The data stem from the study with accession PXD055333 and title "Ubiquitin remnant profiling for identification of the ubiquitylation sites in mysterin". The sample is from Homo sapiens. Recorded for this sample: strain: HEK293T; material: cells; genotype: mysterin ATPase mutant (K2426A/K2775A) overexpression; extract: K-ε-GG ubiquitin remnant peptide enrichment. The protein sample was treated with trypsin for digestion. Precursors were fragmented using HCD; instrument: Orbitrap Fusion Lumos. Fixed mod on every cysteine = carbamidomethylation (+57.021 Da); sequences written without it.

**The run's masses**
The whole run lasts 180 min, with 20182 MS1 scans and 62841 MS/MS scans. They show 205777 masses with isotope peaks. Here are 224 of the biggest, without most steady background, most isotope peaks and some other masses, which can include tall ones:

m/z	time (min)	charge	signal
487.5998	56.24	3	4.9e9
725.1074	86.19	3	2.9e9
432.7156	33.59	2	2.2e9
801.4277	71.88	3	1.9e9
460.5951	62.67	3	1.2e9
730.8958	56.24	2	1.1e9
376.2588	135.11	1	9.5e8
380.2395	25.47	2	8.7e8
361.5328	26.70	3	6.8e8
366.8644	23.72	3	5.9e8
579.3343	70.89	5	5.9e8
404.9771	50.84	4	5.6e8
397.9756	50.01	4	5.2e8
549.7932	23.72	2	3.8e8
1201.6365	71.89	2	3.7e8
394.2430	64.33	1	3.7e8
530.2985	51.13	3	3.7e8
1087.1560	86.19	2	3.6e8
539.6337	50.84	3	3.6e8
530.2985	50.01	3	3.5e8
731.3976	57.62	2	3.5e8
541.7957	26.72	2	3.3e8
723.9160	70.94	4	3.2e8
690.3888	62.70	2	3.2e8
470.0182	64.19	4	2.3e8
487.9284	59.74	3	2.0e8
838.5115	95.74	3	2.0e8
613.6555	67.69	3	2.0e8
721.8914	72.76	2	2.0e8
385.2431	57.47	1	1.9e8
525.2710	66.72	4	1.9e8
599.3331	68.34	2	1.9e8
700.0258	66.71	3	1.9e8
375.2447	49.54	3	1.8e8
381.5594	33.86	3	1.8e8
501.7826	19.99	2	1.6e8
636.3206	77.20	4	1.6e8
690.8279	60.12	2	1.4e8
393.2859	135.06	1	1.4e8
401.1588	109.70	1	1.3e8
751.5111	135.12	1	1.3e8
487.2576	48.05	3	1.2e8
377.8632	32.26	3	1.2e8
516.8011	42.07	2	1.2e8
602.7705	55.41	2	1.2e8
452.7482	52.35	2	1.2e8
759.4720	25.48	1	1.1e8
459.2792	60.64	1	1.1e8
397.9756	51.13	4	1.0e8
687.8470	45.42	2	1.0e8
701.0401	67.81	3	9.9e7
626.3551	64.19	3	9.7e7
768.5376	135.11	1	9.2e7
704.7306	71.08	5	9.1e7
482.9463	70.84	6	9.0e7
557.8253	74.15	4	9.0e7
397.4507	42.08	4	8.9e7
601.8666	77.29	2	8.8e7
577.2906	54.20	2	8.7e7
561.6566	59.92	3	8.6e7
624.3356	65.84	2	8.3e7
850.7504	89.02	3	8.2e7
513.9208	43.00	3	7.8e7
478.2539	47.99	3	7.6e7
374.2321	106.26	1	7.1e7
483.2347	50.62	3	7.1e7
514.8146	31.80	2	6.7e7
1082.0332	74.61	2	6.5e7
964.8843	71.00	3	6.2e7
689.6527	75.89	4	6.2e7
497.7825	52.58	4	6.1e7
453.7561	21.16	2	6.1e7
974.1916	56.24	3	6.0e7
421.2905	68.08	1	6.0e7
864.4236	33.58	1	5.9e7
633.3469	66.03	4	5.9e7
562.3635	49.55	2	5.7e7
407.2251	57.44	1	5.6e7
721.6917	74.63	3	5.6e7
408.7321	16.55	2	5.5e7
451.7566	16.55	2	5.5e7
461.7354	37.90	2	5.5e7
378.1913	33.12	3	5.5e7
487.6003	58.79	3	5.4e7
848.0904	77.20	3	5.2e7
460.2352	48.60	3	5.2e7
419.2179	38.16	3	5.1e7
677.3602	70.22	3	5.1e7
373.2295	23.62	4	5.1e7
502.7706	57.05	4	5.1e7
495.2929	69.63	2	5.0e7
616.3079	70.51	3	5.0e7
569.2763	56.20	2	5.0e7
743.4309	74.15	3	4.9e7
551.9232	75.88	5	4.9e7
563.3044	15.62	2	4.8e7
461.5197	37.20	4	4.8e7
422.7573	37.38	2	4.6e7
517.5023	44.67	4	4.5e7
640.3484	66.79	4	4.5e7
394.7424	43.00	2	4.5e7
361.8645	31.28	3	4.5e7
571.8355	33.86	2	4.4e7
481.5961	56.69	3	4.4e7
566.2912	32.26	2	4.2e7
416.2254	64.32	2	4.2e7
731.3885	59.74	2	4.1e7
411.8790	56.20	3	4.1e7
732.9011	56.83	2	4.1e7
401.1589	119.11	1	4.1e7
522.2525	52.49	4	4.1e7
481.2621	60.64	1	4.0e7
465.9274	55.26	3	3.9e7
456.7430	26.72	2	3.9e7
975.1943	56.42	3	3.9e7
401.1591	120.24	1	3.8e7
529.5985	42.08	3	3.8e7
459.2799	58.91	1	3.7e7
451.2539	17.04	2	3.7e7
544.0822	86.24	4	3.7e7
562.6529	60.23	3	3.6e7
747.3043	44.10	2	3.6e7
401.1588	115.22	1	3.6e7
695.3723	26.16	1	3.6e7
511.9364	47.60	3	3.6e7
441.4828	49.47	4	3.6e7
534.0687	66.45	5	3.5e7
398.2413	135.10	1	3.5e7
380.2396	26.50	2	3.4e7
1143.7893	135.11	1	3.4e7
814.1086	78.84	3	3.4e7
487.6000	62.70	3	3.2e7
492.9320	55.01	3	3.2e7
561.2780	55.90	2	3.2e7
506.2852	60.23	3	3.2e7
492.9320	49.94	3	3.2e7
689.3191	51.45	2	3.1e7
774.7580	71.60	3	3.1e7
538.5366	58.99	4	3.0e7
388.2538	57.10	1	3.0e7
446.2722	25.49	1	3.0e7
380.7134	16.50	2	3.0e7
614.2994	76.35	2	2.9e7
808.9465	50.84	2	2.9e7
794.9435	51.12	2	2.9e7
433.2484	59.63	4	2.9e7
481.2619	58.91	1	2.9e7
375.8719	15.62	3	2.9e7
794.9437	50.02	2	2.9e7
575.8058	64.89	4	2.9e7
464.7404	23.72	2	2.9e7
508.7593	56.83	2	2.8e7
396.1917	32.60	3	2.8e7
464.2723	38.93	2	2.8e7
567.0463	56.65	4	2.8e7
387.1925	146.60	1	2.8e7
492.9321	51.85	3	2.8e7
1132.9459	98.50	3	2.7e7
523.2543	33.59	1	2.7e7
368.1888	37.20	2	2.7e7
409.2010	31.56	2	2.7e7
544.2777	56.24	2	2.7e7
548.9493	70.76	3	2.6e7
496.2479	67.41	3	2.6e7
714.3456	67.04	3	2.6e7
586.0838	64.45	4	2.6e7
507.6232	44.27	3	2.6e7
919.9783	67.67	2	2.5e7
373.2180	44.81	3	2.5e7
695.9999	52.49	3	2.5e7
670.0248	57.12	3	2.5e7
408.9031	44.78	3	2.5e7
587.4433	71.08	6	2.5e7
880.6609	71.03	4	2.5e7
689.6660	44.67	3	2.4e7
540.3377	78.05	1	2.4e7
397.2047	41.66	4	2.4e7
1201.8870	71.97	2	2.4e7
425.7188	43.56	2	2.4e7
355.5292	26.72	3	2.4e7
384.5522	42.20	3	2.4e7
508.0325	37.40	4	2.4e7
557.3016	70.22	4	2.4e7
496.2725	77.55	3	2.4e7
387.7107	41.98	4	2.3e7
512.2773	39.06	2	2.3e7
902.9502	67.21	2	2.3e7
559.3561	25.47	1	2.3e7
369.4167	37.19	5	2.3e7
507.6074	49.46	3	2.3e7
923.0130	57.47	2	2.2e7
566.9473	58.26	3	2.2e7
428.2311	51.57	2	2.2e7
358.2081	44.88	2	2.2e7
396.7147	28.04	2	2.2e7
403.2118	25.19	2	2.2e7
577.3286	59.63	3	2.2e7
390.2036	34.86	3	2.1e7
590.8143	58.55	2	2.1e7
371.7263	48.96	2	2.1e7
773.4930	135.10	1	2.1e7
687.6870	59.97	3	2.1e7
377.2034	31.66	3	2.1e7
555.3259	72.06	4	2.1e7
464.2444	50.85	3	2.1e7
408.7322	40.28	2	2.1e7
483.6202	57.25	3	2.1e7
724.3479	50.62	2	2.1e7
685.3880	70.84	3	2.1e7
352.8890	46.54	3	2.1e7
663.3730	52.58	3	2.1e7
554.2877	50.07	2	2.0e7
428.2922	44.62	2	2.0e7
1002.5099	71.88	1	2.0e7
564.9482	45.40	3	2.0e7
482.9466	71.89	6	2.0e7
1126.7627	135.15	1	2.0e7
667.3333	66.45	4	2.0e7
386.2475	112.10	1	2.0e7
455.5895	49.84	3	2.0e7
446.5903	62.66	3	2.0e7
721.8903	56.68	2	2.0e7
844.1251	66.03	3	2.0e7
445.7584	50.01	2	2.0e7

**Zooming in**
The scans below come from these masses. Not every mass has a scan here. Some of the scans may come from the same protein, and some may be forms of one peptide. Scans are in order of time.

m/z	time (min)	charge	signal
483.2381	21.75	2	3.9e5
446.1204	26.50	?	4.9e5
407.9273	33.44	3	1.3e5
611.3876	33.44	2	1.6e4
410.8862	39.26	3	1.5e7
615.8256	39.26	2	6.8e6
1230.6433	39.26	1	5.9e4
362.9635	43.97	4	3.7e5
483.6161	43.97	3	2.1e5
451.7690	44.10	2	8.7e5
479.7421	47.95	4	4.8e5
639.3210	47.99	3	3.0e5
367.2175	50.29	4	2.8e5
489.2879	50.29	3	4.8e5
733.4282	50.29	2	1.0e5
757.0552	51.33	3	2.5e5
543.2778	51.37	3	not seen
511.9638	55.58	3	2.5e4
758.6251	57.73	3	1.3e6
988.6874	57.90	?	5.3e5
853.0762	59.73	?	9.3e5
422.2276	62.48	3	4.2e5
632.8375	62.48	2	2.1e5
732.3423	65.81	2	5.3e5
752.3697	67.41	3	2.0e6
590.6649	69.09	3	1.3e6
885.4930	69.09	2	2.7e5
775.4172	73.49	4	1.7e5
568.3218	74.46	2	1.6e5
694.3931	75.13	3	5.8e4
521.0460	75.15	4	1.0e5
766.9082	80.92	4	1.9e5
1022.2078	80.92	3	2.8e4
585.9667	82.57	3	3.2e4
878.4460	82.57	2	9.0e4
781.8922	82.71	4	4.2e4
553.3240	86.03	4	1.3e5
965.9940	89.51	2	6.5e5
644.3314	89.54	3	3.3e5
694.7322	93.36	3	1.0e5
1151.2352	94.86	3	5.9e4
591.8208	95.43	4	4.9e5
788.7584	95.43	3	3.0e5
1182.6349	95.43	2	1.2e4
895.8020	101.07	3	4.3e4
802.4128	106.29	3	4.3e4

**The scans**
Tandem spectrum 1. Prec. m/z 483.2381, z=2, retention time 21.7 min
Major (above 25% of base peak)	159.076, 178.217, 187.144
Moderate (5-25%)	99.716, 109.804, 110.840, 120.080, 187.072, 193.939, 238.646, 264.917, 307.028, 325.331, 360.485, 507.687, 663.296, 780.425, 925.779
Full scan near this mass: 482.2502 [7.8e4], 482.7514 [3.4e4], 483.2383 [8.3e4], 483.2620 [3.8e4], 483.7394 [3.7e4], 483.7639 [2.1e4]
First choice: none found

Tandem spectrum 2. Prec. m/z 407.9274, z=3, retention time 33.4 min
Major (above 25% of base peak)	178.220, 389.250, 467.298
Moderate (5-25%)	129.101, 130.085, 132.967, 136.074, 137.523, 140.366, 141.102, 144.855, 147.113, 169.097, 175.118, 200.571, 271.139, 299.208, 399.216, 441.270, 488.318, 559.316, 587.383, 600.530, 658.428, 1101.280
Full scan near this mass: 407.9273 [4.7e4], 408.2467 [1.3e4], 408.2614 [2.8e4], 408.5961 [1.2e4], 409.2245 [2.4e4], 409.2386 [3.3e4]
First choice: KVAPAPAVVK[+114.0429]K [0.99]
Peak identities: 147.113 = y1 +K; 389.250 = y2 +K[+114.0429]; 488.318 = y3 +V; 587.383 = y4 +V; 658.428 = y5 +A; 299.208 = b3 +KVA; 467.298 = b5 +PA; 129.101 = y1-H2O; 130.085 = y1-NH3; 141.102 = b3-H2O^2

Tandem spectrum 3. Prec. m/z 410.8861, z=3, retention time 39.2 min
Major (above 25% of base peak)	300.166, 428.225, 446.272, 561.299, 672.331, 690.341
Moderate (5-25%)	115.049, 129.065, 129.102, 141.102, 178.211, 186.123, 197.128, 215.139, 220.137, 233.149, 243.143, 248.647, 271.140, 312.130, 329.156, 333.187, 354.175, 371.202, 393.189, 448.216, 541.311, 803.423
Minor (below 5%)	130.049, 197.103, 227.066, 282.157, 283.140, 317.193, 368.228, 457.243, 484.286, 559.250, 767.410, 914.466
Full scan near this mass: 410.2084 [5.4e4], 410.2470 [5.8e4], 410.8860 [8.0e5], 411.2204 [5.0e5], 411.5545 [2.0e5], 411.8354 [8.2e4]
First choice: K[+114.0429]ANLEREEK [0.90]
Peak identities: 561.299 = y4; 690.341 = y5 +E; 803.423 = y6 +L; 428.225 = b3 +K[+114.0429]AN; 541.311 = b4 +L; 129.102 = y1-H2O; 672.331 = y5-H2O

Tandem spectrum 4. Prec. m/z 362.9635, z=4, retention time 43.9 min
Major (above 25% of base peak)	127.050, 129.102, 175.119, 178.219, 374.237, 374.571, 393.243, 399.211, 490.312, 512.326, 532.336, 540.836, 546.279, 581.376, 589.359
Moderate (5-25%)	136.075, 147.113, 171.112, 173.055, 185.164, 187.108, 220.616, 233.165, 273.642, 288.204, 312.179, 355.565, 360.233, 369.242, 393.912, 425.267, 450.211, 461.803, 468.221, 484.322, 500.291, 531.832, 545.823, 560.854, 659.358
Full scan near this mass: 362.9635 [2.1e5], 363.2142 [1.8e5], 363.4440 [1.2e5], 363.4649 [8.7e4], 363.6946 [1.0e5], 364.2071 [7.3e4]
First choice: GDVPTK[+114.0429]RPPVLR [0.99]
Peak identities: 175.119 = y1 +R; 288.204 = y2 +L; 484.322 = y4 +PV; 581.376 = y5 +P; 369.242 = y6^2 +R; 490.312 = y7^2 +K[+114.0429]; 540.836 = y8^2 +T; 589.359 = y9^2 +P; 393.243 = y9^3; 173.055 = b2 +GD; 531.832 = y8-H2O^2; 500.291 = int(TK[+114.0429]R)

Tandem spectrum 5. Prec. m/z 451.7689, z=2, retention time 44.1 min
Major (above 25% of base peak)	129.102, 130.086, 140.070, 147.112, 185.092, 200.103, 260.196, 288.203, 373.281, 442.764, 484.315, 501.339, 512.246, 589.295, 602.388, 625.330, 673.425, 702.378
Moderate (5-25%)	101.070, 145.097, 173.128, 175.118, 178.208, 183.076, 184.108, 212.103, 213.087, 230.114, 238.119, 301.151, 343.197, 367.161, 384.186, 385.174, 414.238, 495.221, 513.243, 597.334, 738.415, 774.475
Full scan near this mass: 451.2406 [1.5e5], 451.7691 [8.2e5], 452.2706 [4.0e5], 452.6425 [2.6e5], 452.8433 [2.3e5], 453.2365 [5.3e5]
First choice: QTATQLLK [0.99]
Peak identities: 147.112 = y1 +K; 260.196 = y2 +L; 373.281 = y3 +L; 501.339 = y4 +Q; 602.388 = y5 +T; 673.425 = y6 +A; 774.475 = y7 +T; 230.114 = b2 +QT; 301.151 = b3 +A; 129.102 = y1-H2O; 130.086 = y1-NH3; 484.315 = y4-NH3; 212.103 = b2-H2O; 213.087 = b2-NH3; 384.186 = b4-H2O; 385.174 = b4-NH3; 512.246 = b5-H2O; 625.330 = b6-H2O; 738.415 = b7-H2O; 101.070 = a1; 442.764 = prec-H2O^2; 343.197 = int(TQL); 414.238 = int(ATQL)

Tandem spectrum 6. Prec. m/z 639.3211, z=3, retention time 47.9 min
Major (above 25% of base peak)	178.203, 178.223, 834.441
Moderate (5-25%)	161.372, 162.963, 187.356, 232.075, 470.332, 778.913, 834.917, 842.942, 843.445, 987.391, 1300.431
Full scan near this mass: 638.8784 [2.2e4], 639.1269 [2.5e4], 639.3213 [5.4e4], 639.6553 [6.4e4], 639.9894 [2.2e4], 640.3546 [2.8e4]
First choice: ACQCEGK[+114.0429]DNRIPLLK [0.60]; other [0.40]
Peak identities: 470.332 = y4; 778.913 = y12^2; 842.942 = y13^2 +Q; 232.075 = b2 +AC; 834.441 = y13-NH3^2; 843.445 = y13^2 M+1

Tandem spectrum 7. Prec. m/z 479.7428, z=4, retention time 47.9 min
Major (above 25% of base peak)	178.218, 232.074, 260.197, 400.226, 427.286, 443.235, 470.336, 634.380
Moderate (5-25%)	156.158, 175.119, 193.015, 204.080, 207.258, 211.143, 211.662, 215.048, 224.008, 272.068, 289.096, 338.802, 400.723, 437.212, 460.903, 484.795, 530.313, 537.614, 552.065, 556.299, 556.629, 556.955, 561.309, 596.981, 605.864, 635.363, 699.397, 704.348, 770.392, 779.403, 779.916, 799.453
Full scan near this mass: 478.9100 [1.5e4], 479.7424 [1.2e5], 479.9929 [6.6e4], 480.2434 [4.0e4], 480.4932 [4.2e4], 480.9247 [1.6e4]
First choice: ACQCEGK[+114.0429]DNRIPLLK [0.99]
Peak identities: 260.197 = y2 +LK; 470.336 = y4 +PL; 427.286 = y7^2 +NRI; 484.795 = y8^2 +D; 605.864 = y9^2 +K[+114.0429]; 634.380 = y10^2 +G; 232.074 = b2 +AC; 770.392 = y12-NH3^2; 204.080 = a2

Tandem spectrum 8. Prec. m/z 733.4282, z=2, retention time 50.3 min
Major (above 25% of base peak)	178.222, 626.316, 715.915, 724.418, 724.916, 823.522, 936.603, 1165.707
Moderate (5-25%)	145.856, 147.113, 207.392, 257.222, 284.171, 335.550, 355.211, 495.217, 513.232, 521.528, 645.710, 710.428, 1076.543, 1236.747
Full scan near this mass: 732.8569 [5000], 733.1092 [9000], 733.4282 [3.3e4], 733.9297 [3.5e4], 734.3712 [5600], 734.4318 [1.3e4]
Compared with scan 5, the neutral mass is about 563.32 Da heavier. Shared peaks include scan 5's y1. Shifted by that mass: that scan's y2 to 823.522 (y6 here), y3 to 936.603 (y7 here), y5 to 1165.707 (y9 here), y6 to 1236.747 (y10 here).
First choice: QTATQLLK[+114.0429]LAHK [0.99]
Peak identities: 147.113 = y1 +K; 284.171 = y2 +H; 355.211 = y3 +A; 710.428 = y5 +K[+114.0429]L; 823.522 = y6 +L; 936.603 = y7 +L; 1165.707 = y9 +TQ; 1236.747 = y10 +A; 513.232 = b5-NH3; 626.316 = b6-NH3; 724.418 = prec-H2O^2; 724.916 = prec-NH3^2

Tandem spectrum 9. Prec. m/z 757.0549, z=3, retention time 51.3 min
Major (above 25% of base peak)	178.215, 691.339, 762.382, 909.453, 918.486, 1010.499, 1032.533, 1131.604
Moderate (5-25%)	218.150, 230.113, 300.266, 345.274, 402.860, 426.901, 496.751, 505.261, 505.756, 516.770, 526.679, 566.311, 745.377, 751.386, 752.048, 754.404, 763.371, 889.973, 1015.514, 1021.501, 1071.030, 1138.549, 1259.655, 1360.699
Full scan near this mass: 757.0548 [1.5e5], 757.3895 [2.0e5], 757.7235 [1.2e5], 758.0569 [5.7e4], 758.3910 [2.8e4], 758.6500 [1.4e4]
First choice: KTCTTVAFTQVNSEDKGALAK [0.99]
Peak identities: 218.150 = y2 +AK; 918.486 = y9; 1032.533 = y10 +N; 516.770 = y10^2; 1131.604 = y11 +V; 566.311 = y11^2; 1259.655 = y12 +Q; 1360.699 = y13 +T; 754.404 = y14^2 +F; 889.973 = y17^2 +TVA; 1071.030 = y20^2 +TCT; 691.339 = b6; 762.382 = b7 +A; 909.453 = b8 +F; 1010.499 = b9 +T; 505.756 = b9^2; 1138.549 = b10 +Q; 1015.514 = y10-NH3; 745.377 = y14-H2O^2; 496.751 = b9-H2O^2; 751.386 = prec-NH3^3; 230.113 = int(TQ)

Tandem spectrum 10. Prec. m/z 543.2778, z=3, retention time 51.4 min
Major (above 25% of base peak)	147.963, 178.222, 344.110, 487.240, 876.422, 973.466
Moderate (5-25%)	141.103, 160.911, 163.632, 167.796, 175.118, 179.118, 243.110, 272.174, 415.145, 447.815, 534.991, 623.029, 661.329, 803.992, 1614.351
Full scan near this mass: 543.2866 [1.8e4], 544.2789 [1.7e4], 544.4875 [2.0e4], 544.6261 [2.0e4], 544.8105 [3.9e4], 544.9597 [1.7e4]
First choice: WLQNIPSQDEK[+114.0429]R [0.90]
Peak identities: 175.118 = y1 +R; 661.329 = y4 +DEK[+114.0429]; 876.422 = y6 +SQ; 973.466 = y7 +P; 487.240 = y7^2; 272.174 = a2

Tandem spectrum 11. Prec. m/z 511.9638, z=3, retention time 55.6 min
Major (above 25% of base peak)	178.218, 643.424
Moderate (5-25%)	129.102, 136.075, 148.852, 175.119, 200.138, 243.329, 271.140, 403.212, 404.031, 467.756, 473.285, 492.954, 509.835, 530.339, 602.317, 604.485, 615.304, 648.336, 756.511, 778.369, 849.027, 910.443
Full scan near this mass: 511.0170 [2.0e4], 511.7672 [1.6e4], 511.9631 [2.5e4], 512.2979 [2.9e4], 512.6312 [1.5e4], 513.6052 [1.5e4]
First choice: K[+114.0429]SDGIYIINLKR [0.90]
Peak identities: 175.119 = y1 +R; 530.339 = y4 +NLK; 643.424 = y5 +I; 756.511 = y6 +I; 615.304 = b5; 778.369 = b6 +Y; 200.138 = y3-NH3^2; 136.075 = Y immonium

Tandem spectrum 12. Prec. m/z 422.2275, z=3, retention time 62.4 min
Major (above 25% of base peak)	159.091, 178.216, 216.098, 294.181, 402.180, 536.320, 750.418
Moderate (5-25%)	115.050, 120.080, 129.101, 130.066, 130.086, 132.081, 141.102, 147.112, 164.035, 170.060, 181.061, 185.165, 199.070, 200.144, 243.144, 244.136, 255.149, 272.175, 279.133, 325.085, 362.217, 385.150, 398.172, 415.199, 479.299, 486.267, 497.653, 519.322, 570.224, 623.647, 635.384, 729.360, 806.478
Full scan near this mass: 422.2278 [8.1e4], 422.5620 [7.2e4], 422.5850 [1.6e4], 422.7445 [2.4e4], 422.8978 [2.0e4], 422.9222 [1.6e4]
First choice: SQWLDVK[+114.0429]FK [0.99]
Peak identities: 147.112 = y1 +K; 294.181 = y2 +F; 536.320 = y3 +K[+114.0429]; 635.384 = y4 +V; 750.418 = y5 +D; 216.098 = b2 +SQ; 402.180 = b3 +W; 729.360 = b6 +LDV; 129.101 = y1-H2O; 130.086 = y1-NH3; 199.070 = b2-NH3; 385.150 = b3-NH3; 415.199 = int(WLD); 120.080 = F immonium; 159.091 = W immonium

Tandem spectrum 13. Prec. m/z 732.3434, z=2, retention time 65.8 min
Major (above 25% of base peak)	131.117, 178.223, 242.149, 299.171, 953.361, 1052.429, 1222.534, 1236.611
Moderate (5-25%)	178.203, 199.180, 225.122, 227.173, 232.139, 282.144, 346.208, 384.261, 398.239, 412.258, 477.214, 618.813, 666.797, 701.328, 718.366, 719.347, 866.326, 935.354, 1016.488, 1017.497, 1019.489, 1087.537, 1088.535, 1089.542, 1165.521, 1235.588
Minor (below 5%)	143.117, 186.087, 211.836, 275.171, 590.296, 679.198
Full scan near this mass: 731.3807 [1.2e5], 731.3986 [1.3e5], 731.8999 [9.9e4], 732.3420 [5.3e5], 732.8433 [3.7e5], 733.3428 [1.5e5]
First choice: not identified

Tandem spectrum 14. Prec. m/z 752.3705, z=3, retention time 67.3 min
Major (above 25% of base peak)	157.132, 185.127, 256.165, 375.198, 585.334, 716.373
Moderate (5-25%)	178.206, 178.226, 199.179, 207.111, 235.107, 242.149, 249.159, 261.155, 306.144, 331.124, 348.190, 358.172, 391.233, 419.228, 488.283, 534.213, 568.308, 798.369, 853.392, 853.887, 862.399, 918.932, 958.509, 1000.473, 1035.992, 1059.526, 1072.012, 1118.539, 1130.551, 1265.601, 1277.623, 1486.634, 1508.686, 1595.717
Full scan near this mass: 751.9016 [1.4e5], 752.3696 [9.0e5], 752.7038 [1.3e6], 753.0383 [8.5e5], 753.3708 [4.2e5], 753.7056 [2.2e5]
First choice: IAAYLQSDQFCK[+114.0429]MPINNK [0.99]
Peak identities: 261.155 = y2 +NK; 375.198 = y3 +N; 488.283 = y4 +I; 585.334 = y5 +P; 716.373 = y6 +M; 958.509 = y7 +K[+114.0429]; 1118.539 = y8 +C; 1265.601 = y9 +F; 1508.686 = y11 +DQ; 1595.717 = y12 +S; 798.369 = y12^2; 862.399 = y13^2 +Q; 918.932 = y14^2 +L; 1000.473 = y15^2 +Y; 1035.992 = y16^2 +A; 185.127 = b2 +IA; 256.165 = b3 +A; 419.228 = b4 +Y; 358.172 = y3-NH3; 568.308 = y5-NH3; 853.392 = y13-H2O^2; 853.887 = y13-NH3^2; 157.132 = a2; 391.233 = a4; 207.111 = int(AY-CO); 235.107 = int(AY); 242.149 = int(LQ); 306.144 = int(AAY); 331.124 = int(QSD); 348.190 = int(AYL); 534.213 = int(CK[+114.0429]M)

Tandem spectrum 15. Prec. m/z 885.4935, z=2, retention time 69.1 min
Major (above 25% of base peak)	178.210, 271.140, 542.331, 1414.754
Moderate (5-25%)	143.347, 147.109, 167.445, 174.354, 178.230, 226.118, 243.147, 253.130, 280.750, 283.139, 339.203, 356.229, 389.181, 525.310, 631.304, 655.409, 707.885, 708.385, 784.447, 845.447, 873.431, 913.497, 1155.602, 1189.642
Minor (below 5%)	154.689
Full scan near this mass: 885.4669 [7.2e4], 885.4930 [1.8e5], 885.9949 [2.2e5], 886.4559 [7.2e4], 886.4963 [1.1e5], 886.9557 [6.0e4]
First choice: LK[+114.0429]PQYLEELPGQLK [0.90]
Peak identities: 542.331 = y5; 655.409 = y6 +L; 784.447 = y7 +E; 913.497 = y8 +E; 1189.642 = y10 +YL; 1414.754 = y12 +PQ; 707.885 = y12^2; 356.229 = b2 +LK[+114.0429]; 525.310 = y5-NH3; 339.203 = b2-NH3; 226.118 = int(PQ); 283.139 = int(PGQ); 389.181 = int(PQY); 631.304 = int(PQYLE); 708.385 = y12^2 M+1

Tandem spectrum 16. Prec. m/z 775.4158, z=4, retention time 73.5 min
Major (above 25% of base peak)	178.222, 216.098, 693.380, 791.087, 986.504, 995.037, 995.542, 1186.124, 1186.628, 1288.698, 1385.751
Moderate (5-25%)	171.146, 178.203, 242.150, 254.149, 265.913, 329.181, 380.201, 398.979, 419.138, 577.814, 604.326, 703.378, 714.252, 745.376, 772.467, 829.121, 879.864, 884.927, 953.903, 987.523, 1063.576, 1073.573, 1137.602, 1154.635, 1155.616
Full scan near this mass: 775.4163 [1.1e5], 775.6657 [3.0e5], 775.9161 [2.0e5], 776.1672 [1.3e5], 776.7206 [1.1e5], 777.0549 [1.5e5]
First choice: ASLQSQLPEGVPQHQLPPQYQK[+114.0429]ILER [0.90]
Peak identities: 772.467 = y5; 1063.576 = y7 +YQ; 1288.698 = y9 +PQ; 1385.751 = y10 +P; 693.380 = y10^2; 995.037 = y15^2; 1137.602 = y18^2 +EGV; 1186.124 = y19^2 +P; 791.087 = y19^3; 254.149 = b3-H2O; 216.098 = int(QS); 242.150 = int(LQ); 329.181 = int(SLQ); 995.542 = y15^2 M+1; 1186.628 = y19^2 M+1

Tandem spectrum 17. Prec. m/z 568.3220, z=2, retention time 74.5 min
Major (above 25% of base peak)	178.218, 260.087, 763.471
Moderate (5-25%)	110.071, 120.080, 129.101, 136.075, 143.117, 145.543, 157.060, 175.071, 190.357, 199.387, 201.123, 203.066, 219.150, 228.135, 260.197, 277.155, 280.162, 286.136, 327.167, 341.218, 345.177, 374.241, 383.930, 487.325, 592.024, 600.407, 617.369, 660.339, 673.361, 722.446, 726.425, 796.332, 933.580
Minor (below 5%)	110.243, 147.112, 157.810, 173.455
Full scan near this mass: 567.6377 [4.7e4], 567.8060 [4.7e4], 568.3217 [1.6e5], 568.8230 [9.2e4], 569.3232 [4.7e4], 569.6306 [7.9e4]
First choice: SDGIYIINLK [0.99]
Peak identities: 147.112 = y1 +K; 260.197 = y2 +L; 374.241 = y3 +N; 487.325 = y4 +I; 600.407 = y5 +I; 763.471 = y6 +Y; 933.580 = y8 +GI; 203.066 = b2 +SD; 260.087 = b3 +G; 129.101 = y1-H2O; 175.071 = a2; 228.135 = int(IN); 277.155 = int(IY); 341.218 = int(IIN); 136.075 = Y immonium

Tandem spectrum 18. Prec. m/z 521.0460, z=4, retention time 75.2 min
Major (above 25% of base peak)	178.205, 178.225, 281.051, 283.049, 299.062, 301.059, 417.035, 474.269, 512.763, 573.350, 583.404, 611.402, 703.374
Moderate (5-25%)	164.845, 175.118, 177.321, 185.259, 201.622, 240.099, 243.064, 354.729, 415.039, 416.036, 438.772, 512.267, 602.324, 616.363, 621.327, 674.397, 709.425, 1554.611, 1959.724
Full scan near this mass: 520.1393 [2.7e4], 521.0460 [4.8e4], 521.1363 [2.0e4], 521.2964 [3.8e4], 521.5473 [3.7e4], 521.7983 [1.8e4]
First choice: RLK[+114.0429]VPPAINQFTQALDR [0.99]
Peak identities: 175.118 = y1 +R; 474.269 = y4 +ALD; 602.324 = y5 +Q; 703.374 = y6 +T; 611.402 = b4; 354.729 = b5^2 +P; 438.772 = b7^2 +PA; 616.363 = b10^2 +INQ; 583.404 = a4

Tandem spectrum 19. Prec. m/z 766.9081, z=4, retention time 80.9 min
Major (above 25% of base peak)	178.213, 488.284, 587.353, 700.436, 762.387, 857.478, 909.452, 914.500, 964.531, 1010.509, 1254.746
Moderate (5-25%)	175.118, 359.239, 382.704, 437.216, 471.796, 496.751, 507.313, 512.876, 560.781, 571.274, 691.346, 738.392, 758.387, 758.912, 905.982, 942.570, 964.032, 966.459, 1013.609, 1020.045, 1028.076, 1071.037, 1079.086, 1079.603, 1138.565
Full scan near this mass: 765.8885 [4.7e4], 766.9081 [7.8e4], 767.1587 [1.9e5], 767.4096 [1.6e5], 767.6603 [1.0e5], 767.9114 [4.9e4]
Compared with scan 9, this peptide measures about 795.46 Da heavier. Recurring here: that scan's b6, b7, b8, b9 and b10. Moved by the same mass, divided by the ion's charge: scan 9's y2 to 1013.609 (y8 here), y10^2 to 914.500 (y16^2 here), y11^2 to 964.032 (y17^2 here).
First choice: KTCTTVAFTQVNSEDKGALAK[+114.0429]LVEAIR [0.99]
Peak identities: 175.118 = y1 +R; 359.239 = y3 +AI; 488.284 = y4 +E; 587.353 = y5 +V; 700.436 = y6 +L; 942.570 = y7 +K[+114.0429]; 471.796 = y7^2; 1013.609 = y8 +A; 507.313 = y8^2; 1254.746 = y11 +GAL; 857.478 = y15^2; 914.500 = y16^2 +N; 964.032 = y17^2 +V; 1028.076 = y18^2 +Q; 691.346 = b6; 762.387 = b7 +A; 909.452 = b8 +F; 1010.509 = b9 +T; 1138.565 = b10 +Q; 905.982 = y16-NH3^2; 496.751 = b9-H2O^2; 560.781 = b10-H2O^2; 964.531 = y17^2 M+1

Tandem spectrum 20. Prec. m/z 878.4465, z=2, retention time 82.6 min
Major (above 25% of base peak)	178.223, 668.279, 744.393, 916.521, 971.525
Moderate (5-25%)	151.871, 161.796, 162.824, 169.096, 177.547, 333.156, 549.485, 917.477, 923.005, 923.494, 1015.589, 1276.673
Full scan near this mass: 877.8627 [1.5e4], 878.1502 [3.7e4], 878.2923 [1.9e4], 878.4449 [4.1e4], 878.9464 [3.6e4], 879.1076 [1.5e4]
First choice: FGQFCTVGILINSGSR [0.90]
Peak identities: 916.521 = y9; 1015.589 = y10 +V; 1276.673 = y12 +CT; 333.156 = b3 +FGQ

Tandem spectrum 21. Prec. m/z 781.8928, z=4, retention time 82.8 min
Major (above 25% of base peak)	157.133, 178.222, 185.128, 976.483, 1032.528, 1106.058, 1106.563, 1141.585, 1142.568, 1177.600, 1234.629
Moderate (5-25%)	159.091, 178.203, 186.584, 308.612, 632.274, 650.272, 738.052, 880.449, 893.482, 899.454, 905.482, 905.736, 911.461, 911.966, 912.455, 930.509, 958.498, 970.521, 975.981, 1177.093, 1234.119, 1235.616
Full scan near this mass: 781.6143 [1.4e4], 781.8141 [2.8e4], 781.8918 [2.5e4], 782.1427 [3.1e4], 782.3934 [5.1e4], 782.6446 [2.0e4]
First choice: ALAESWNAAFLESSAK[+114.0429]ENQTAVDVFRR [0.90]
Peak identities: 911.461 = y15^2; 975.981 = y16^2 +E; 1032.528 = y17^2 +L; 1106.058 = y18^2 +F; 1141.585 = y19^2 +A; 1177.093 = y20^2 +A; 1234.119 = y21^2 +N; 185.128 = b2 +AL; 157.133 = a2; 159.091 = W immonium; 911.966 = y15^2 M+1; 976.483 = y16^2 M+1; 1106.563 = y18^2 M+1; 1177.600 = y20^2 M+1; 1234.629 = y21^2 M+1

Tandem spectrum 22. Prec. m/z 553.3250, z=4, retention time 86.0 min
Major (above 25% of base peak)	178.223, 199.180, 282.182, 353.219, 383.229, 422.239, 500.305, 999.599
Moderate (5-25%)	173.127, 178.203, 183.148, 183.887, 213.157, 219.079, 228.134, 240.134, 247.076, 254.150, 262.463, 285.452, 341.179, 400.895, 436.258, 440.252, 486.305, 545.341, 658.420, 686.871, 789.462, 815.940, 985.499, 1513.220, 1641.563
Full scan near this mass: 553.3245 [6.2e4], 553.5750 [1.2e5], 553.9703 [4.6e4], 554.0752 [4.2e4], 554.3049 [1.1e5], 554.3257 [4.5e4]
First choice: LLDMVGK[+114.0429]VQIPIMLVGNKK [0.60]; other [0.40]
Peak identities: 545.341 = y5; 658.420 = y6 +L; 789.462 = y7 +M; 999.599 = y9 +PI; 500.305 = y9^2; 199.180 = a2

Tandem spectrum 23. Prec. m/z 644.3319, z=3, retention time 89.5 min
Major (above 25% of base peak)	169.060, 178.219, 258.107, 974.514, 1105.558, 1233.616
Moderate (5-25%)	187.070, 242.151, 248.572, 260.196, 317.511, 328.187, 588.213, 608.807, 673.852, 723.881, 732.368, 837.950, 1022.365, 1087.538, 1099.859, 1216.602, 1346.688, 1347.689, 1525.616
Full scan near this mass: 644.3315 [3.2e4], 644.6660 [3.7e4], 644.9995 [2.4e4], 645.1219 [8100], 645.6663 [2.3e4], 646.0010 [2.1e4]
First choice: [+42.0106]-SGALDVLQMK[+114.0429]EEDVLK [0.99]
Peak identities: 260.196 = y2 +LK; 732.368 = y6; 974.514 = y7 +K[+114.0429]; 1105.558 = y8 +M; 1233.616 = y9 +Q; 1346.688 = y10 +L; 673.852 = y10^2; 187.070 = b2 +[+42.0106]-SG; 258.107 = b3 +A; 1087.538 = y8-H2O; 1216.602 = y9-NH3; 169.060 = b2-H2O; 242.151 = int(LQ); 328.187 = int(LDV); 1347.689 = y10 M+1

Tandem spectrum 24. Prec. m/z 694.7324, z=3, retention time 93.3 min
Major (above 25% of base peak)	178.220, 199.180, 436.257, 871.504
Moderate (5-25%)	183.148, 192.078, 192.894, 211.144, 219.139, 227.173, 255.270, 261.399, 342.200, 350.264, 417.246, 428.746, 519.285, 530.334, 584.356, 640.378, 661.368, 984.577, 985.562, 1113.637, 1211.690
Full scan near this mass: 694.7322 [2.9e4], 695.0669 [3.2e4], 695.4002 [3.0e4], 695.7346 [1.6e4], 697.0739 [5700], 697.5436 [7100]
First choice: LLDMVGK[+114.0429]VQIPIMLVGNK [0.90]
Peak identities: 417.246 = y4; 530.334 = y5 +L; 661.368 = y6 +M; 871.504 = y8 +PI; 436.257 = y8^2; 984.577 = y9 +I; 227.173 = b2 +LL; 342.200 = b3 +D; 1211.690 = b10; 199.180 = a2; 183.148 = int(IP-CO); 211.144 = int(IP)

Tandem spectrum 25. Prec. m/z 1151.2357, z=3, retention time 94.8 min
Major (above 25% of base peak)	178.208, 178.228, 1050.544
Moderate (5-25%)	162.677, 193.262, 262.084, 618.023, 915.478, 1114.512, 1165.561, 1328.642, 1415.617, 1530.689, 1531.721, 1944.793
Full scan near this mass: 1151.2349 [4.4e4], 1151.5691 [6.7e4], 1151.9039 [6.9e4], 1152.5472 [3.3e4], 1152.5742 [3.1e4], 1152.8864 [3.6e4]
First choice: SVGK[+114.0429]SSLTIQFVEGQFVDSYDPTIENTFTK [0.60]; other [0.40]
Peak identities: 1050.544 = y9; 1165.561 = y10 +D; 1328.642 = y11 +Y; 1530.689 = y13 +DS

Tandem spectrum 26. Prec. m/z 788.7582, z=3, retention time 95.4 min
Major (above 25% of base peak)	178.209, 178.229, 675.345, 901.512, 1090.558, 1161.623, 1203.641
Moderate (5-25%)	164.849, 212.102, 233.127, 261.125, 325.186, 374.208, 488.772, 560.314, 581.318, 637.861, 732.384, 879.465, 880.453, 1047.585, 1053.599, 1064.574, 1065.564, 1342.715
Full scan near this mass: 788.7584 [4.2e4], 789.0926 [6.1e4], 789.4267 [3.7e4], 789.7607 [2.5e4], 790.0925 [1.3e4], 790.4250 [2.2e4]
First choice: FKLDLDFPNLPYLLDGK[+114.0429]NK [0.85]; other [0.15]
Peak identities: 560.314 = y4; 675.345 = y5 +D; 901.512 = y7 +LL; 1064.574 = y8 +Y; 1161.623 = y9 +P; 581.318 = y9^2; 637.861 = y10^2 +L; 732.384 = b6; 879.465 = b7 +F; 1090.558 = b9 +PN; 1203.641 = b10 +L; 212.102 = int(PN); 233.127 = int(PY-CO); 261.125 = int(PY); 325.186 = int(PNL); 374.208 = int(LPY)

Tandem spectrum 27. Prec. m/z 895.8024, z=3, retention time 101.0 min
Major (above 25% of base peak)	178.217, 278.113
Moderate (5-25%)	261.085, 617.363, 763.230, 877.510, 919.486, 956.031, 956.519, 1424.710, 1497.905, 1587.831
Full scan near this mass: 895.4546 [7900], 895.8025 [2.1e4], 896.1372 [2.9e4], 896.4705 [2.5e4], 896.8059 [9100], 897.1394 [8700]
First choice: YNLPESAPLIYNSFAQFLVK[+114.0429]EK [0.55]; other [0.45]
Peak identities: 617.363 = y4; 877.510 = y6 +FL; 1587.831 = y12; 956.031 = y15^2 +PLI; 278.113 = b2 +YN; 261.085 = b2-NH3

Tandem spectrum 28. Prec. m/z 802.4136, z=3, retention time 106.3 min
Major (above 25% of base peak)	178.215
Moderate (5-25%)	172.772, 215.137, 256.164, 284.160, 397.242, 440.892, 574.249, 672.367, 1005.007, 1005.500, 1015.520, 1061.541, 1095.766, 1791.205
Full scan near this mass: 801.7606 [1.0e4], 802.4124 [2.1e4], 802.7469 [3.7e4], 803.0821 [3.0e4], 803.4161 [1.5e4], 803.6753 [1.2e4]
First choice: [+42.0106]-AGILFEDIFDVKDIDPEGK[+114.0429]K [0.55]; other [0.45]
Peak identities: 672.367 = y5; 1015.520 = y8 +DID; 1005.007 = y16^2; 1061.541 = y17^2 +L; 284.160 = b3 +[+42.0106]-AGI; 397.242 = b4 +L; 256.164 = a3

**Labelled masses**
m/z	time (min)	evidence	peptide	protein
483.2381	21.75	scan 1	unknown	-
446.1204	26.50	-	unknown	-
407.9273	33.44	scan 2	KVAPAPAVVK[+114.0429]K	RPL7A
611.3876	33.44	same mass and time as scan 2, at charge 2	KVAPAPAVVK[+114.0429]K	RPL7A
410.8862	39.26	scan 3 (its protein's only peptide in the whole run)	K[+114.0429]ANLEREEK	SPATA17 (rests on one peptide)
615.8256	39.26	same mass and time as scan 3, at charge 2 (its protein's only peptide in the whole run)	K[+114.0429]ANLEREEK	SPATA17 (rests on one peptide)
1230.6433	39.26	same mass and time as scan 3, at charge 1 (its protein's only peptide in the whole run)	K[+114.0429]ANLEREEK	SPATA17 (rests on one peptide)
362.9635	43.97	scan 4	GDVPTK[+114.0429]RPPVLR	RPL7A
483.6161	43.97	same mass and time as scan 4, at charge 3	GDVPTK[+114.0429]RPPVLR	RPL7A
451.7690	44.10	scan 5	QTATQLLK	RPL7A
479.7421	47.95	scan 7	ACQCEGK[+114.0429]DNRIPLLK	GDPD1
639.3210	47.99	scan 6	ACQCEGK[+114.0429]DNRIPLLK (uncertain)	GDPD1, if the peptide is right
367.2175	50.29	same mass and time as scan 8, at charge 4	QTATQLLK[+114.0429]LAHK	RPL7A
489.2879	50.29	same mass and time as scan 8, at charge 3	QTATQLLK[+114.0429]LAHK	RPL7A
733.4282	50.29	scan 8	QTATQLLK[+114.0429]LAHK	RPL7A
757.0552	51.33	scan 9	KTCTTVAFTQVNSEDKGALAK	RPL7A
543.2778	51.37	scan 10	WLQNIPSQDEK[+114.0429]R	KNTC1
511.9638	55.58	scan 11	K[+114.0429]SDGIYIINLKR	RPSA (or a close relative)
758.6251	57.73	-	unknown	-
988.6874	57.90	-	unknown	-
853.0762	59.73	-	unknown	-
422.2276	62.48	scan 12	SQWLDVK[+114.0429]FK	GSTM3
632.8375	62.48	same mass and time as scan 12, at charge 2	SQWLDVK[+114.0429]FK	GSTM3
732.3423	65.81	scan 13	unknown	-
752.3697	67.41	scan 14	IAAYLQSDQFCK[+114.0429]MPINNK	GSTM3
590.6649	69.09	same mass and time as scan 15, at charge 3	LK[+114.0429]PQYLEELPGQLK	GSTM3
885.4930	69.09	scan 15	LK[+114.0429]PQYLEELPGQLK	GSTM3
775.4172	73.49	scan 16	ASLQSQLPEGVPQHQLPPQYQK[+114.0429]ILER	TAB1
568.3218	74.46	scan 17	SDGIYIINLK	RPSA (or a close relative)
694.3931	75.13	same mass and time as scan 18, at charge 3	RLK[+114.0429]VPPAINQFTQALDR	RPL7A
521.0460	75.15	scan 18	RLK[+114.0429]VPPAINQFTQALDR	RPL7A
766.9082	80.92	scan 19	KTCTTVAFTQVNSEDKGALAK[+114.0429]LVEAIR	RPL7A
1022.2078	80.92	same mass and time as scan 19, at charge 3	KTCTTVAFTQVNSEDKGALAK[+114.0429]LVEAIR	RPL7A
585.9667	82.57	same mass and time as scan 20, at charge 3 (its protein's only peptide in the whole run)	FGQFCTVGILINSGSR	PMPCA (rests on one peptide)
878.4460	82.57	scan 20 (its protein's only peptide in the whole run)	FGQFCTVGILINSGSR	PMPCA (rests on one peptide)
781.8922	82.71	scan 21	ALAESWNAAFLESSAK[+114.0429]ENQTAVDVFRR	RHEB
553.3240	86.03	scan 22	LLDMVGK[+114.0429]VQIPIMLVGNKK (uncertain)	RHEB, if the peptide is right
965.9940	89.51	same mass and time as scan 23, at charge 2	[+42.0106]-SGALDVLQMK[+114.0429]EEDVLK	RPSA (or a close relative)
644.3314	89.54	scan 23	[+42.0106]-SGALDVLQMK[+114.0429]EEDVLK	RPSA (or a close relative)
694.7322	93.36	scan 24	LLDMVGK[+114.0429]VQIPIMLVGNK	RHEB
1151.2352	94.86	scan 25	SVGK[+114.0429]SSLTIQFVEGQFVDSYDPTIENTFTK (uncertain)	RHEB, if the peptide is right
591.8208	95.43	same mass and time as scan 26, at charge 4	FKLDLDFPNLPYLLDGK[+114.0429]NK	GSTM3
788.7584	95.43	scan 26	FKLDLDFPNLPYLLDGK[+114.0429]NK	GSTM3
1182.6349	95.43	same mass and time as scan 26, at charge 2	FKLDLDFPNLPYLLDGK[+114.0429]NK	GSTM3
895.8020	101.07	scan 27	YNLPESAPLIYNSFAQFLVK[+114.0429]EK (uncertain)	NT5DC1, if the peptide is right
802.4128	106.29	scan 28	[+42.0106]-AGILFEDIFDVKDIDPEGK[+114.0429]K (uncertain)	POLR2H, if the peptide is right

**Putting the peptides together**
- Scans 2, 4, 5, 8, 9, 18 and 19: 7 peptides of Large ribosomal subunit protein eL8 (RPL7A, P62424). These scans cover residues 11-21, 73-101, 126-137 and 197-223 of its 266 residues.
- Scans 11, 17 and 23: 3 peptides of Small ribosomal subunit protein uS2 (RPSA, P08865). These scans cover residues 2-17 and 42-53 of its 295 residues. Each could also come from a close relative.
- Scans 12, 14, 15 and 26: 4 peptides of Glutathione S-transferase Mu 3 (GSTM3, P21266). These scans cover residues 48-73, 127-140 and 198-215 of its 225 residues.
- Scans 21 and 24: 2 peptides of GTP-binding protein Rheb (RHEB, Q15382). These scans cover residues 103-120 and 136-162 of its 184 residues. Scans 22 and 25 may belong here too.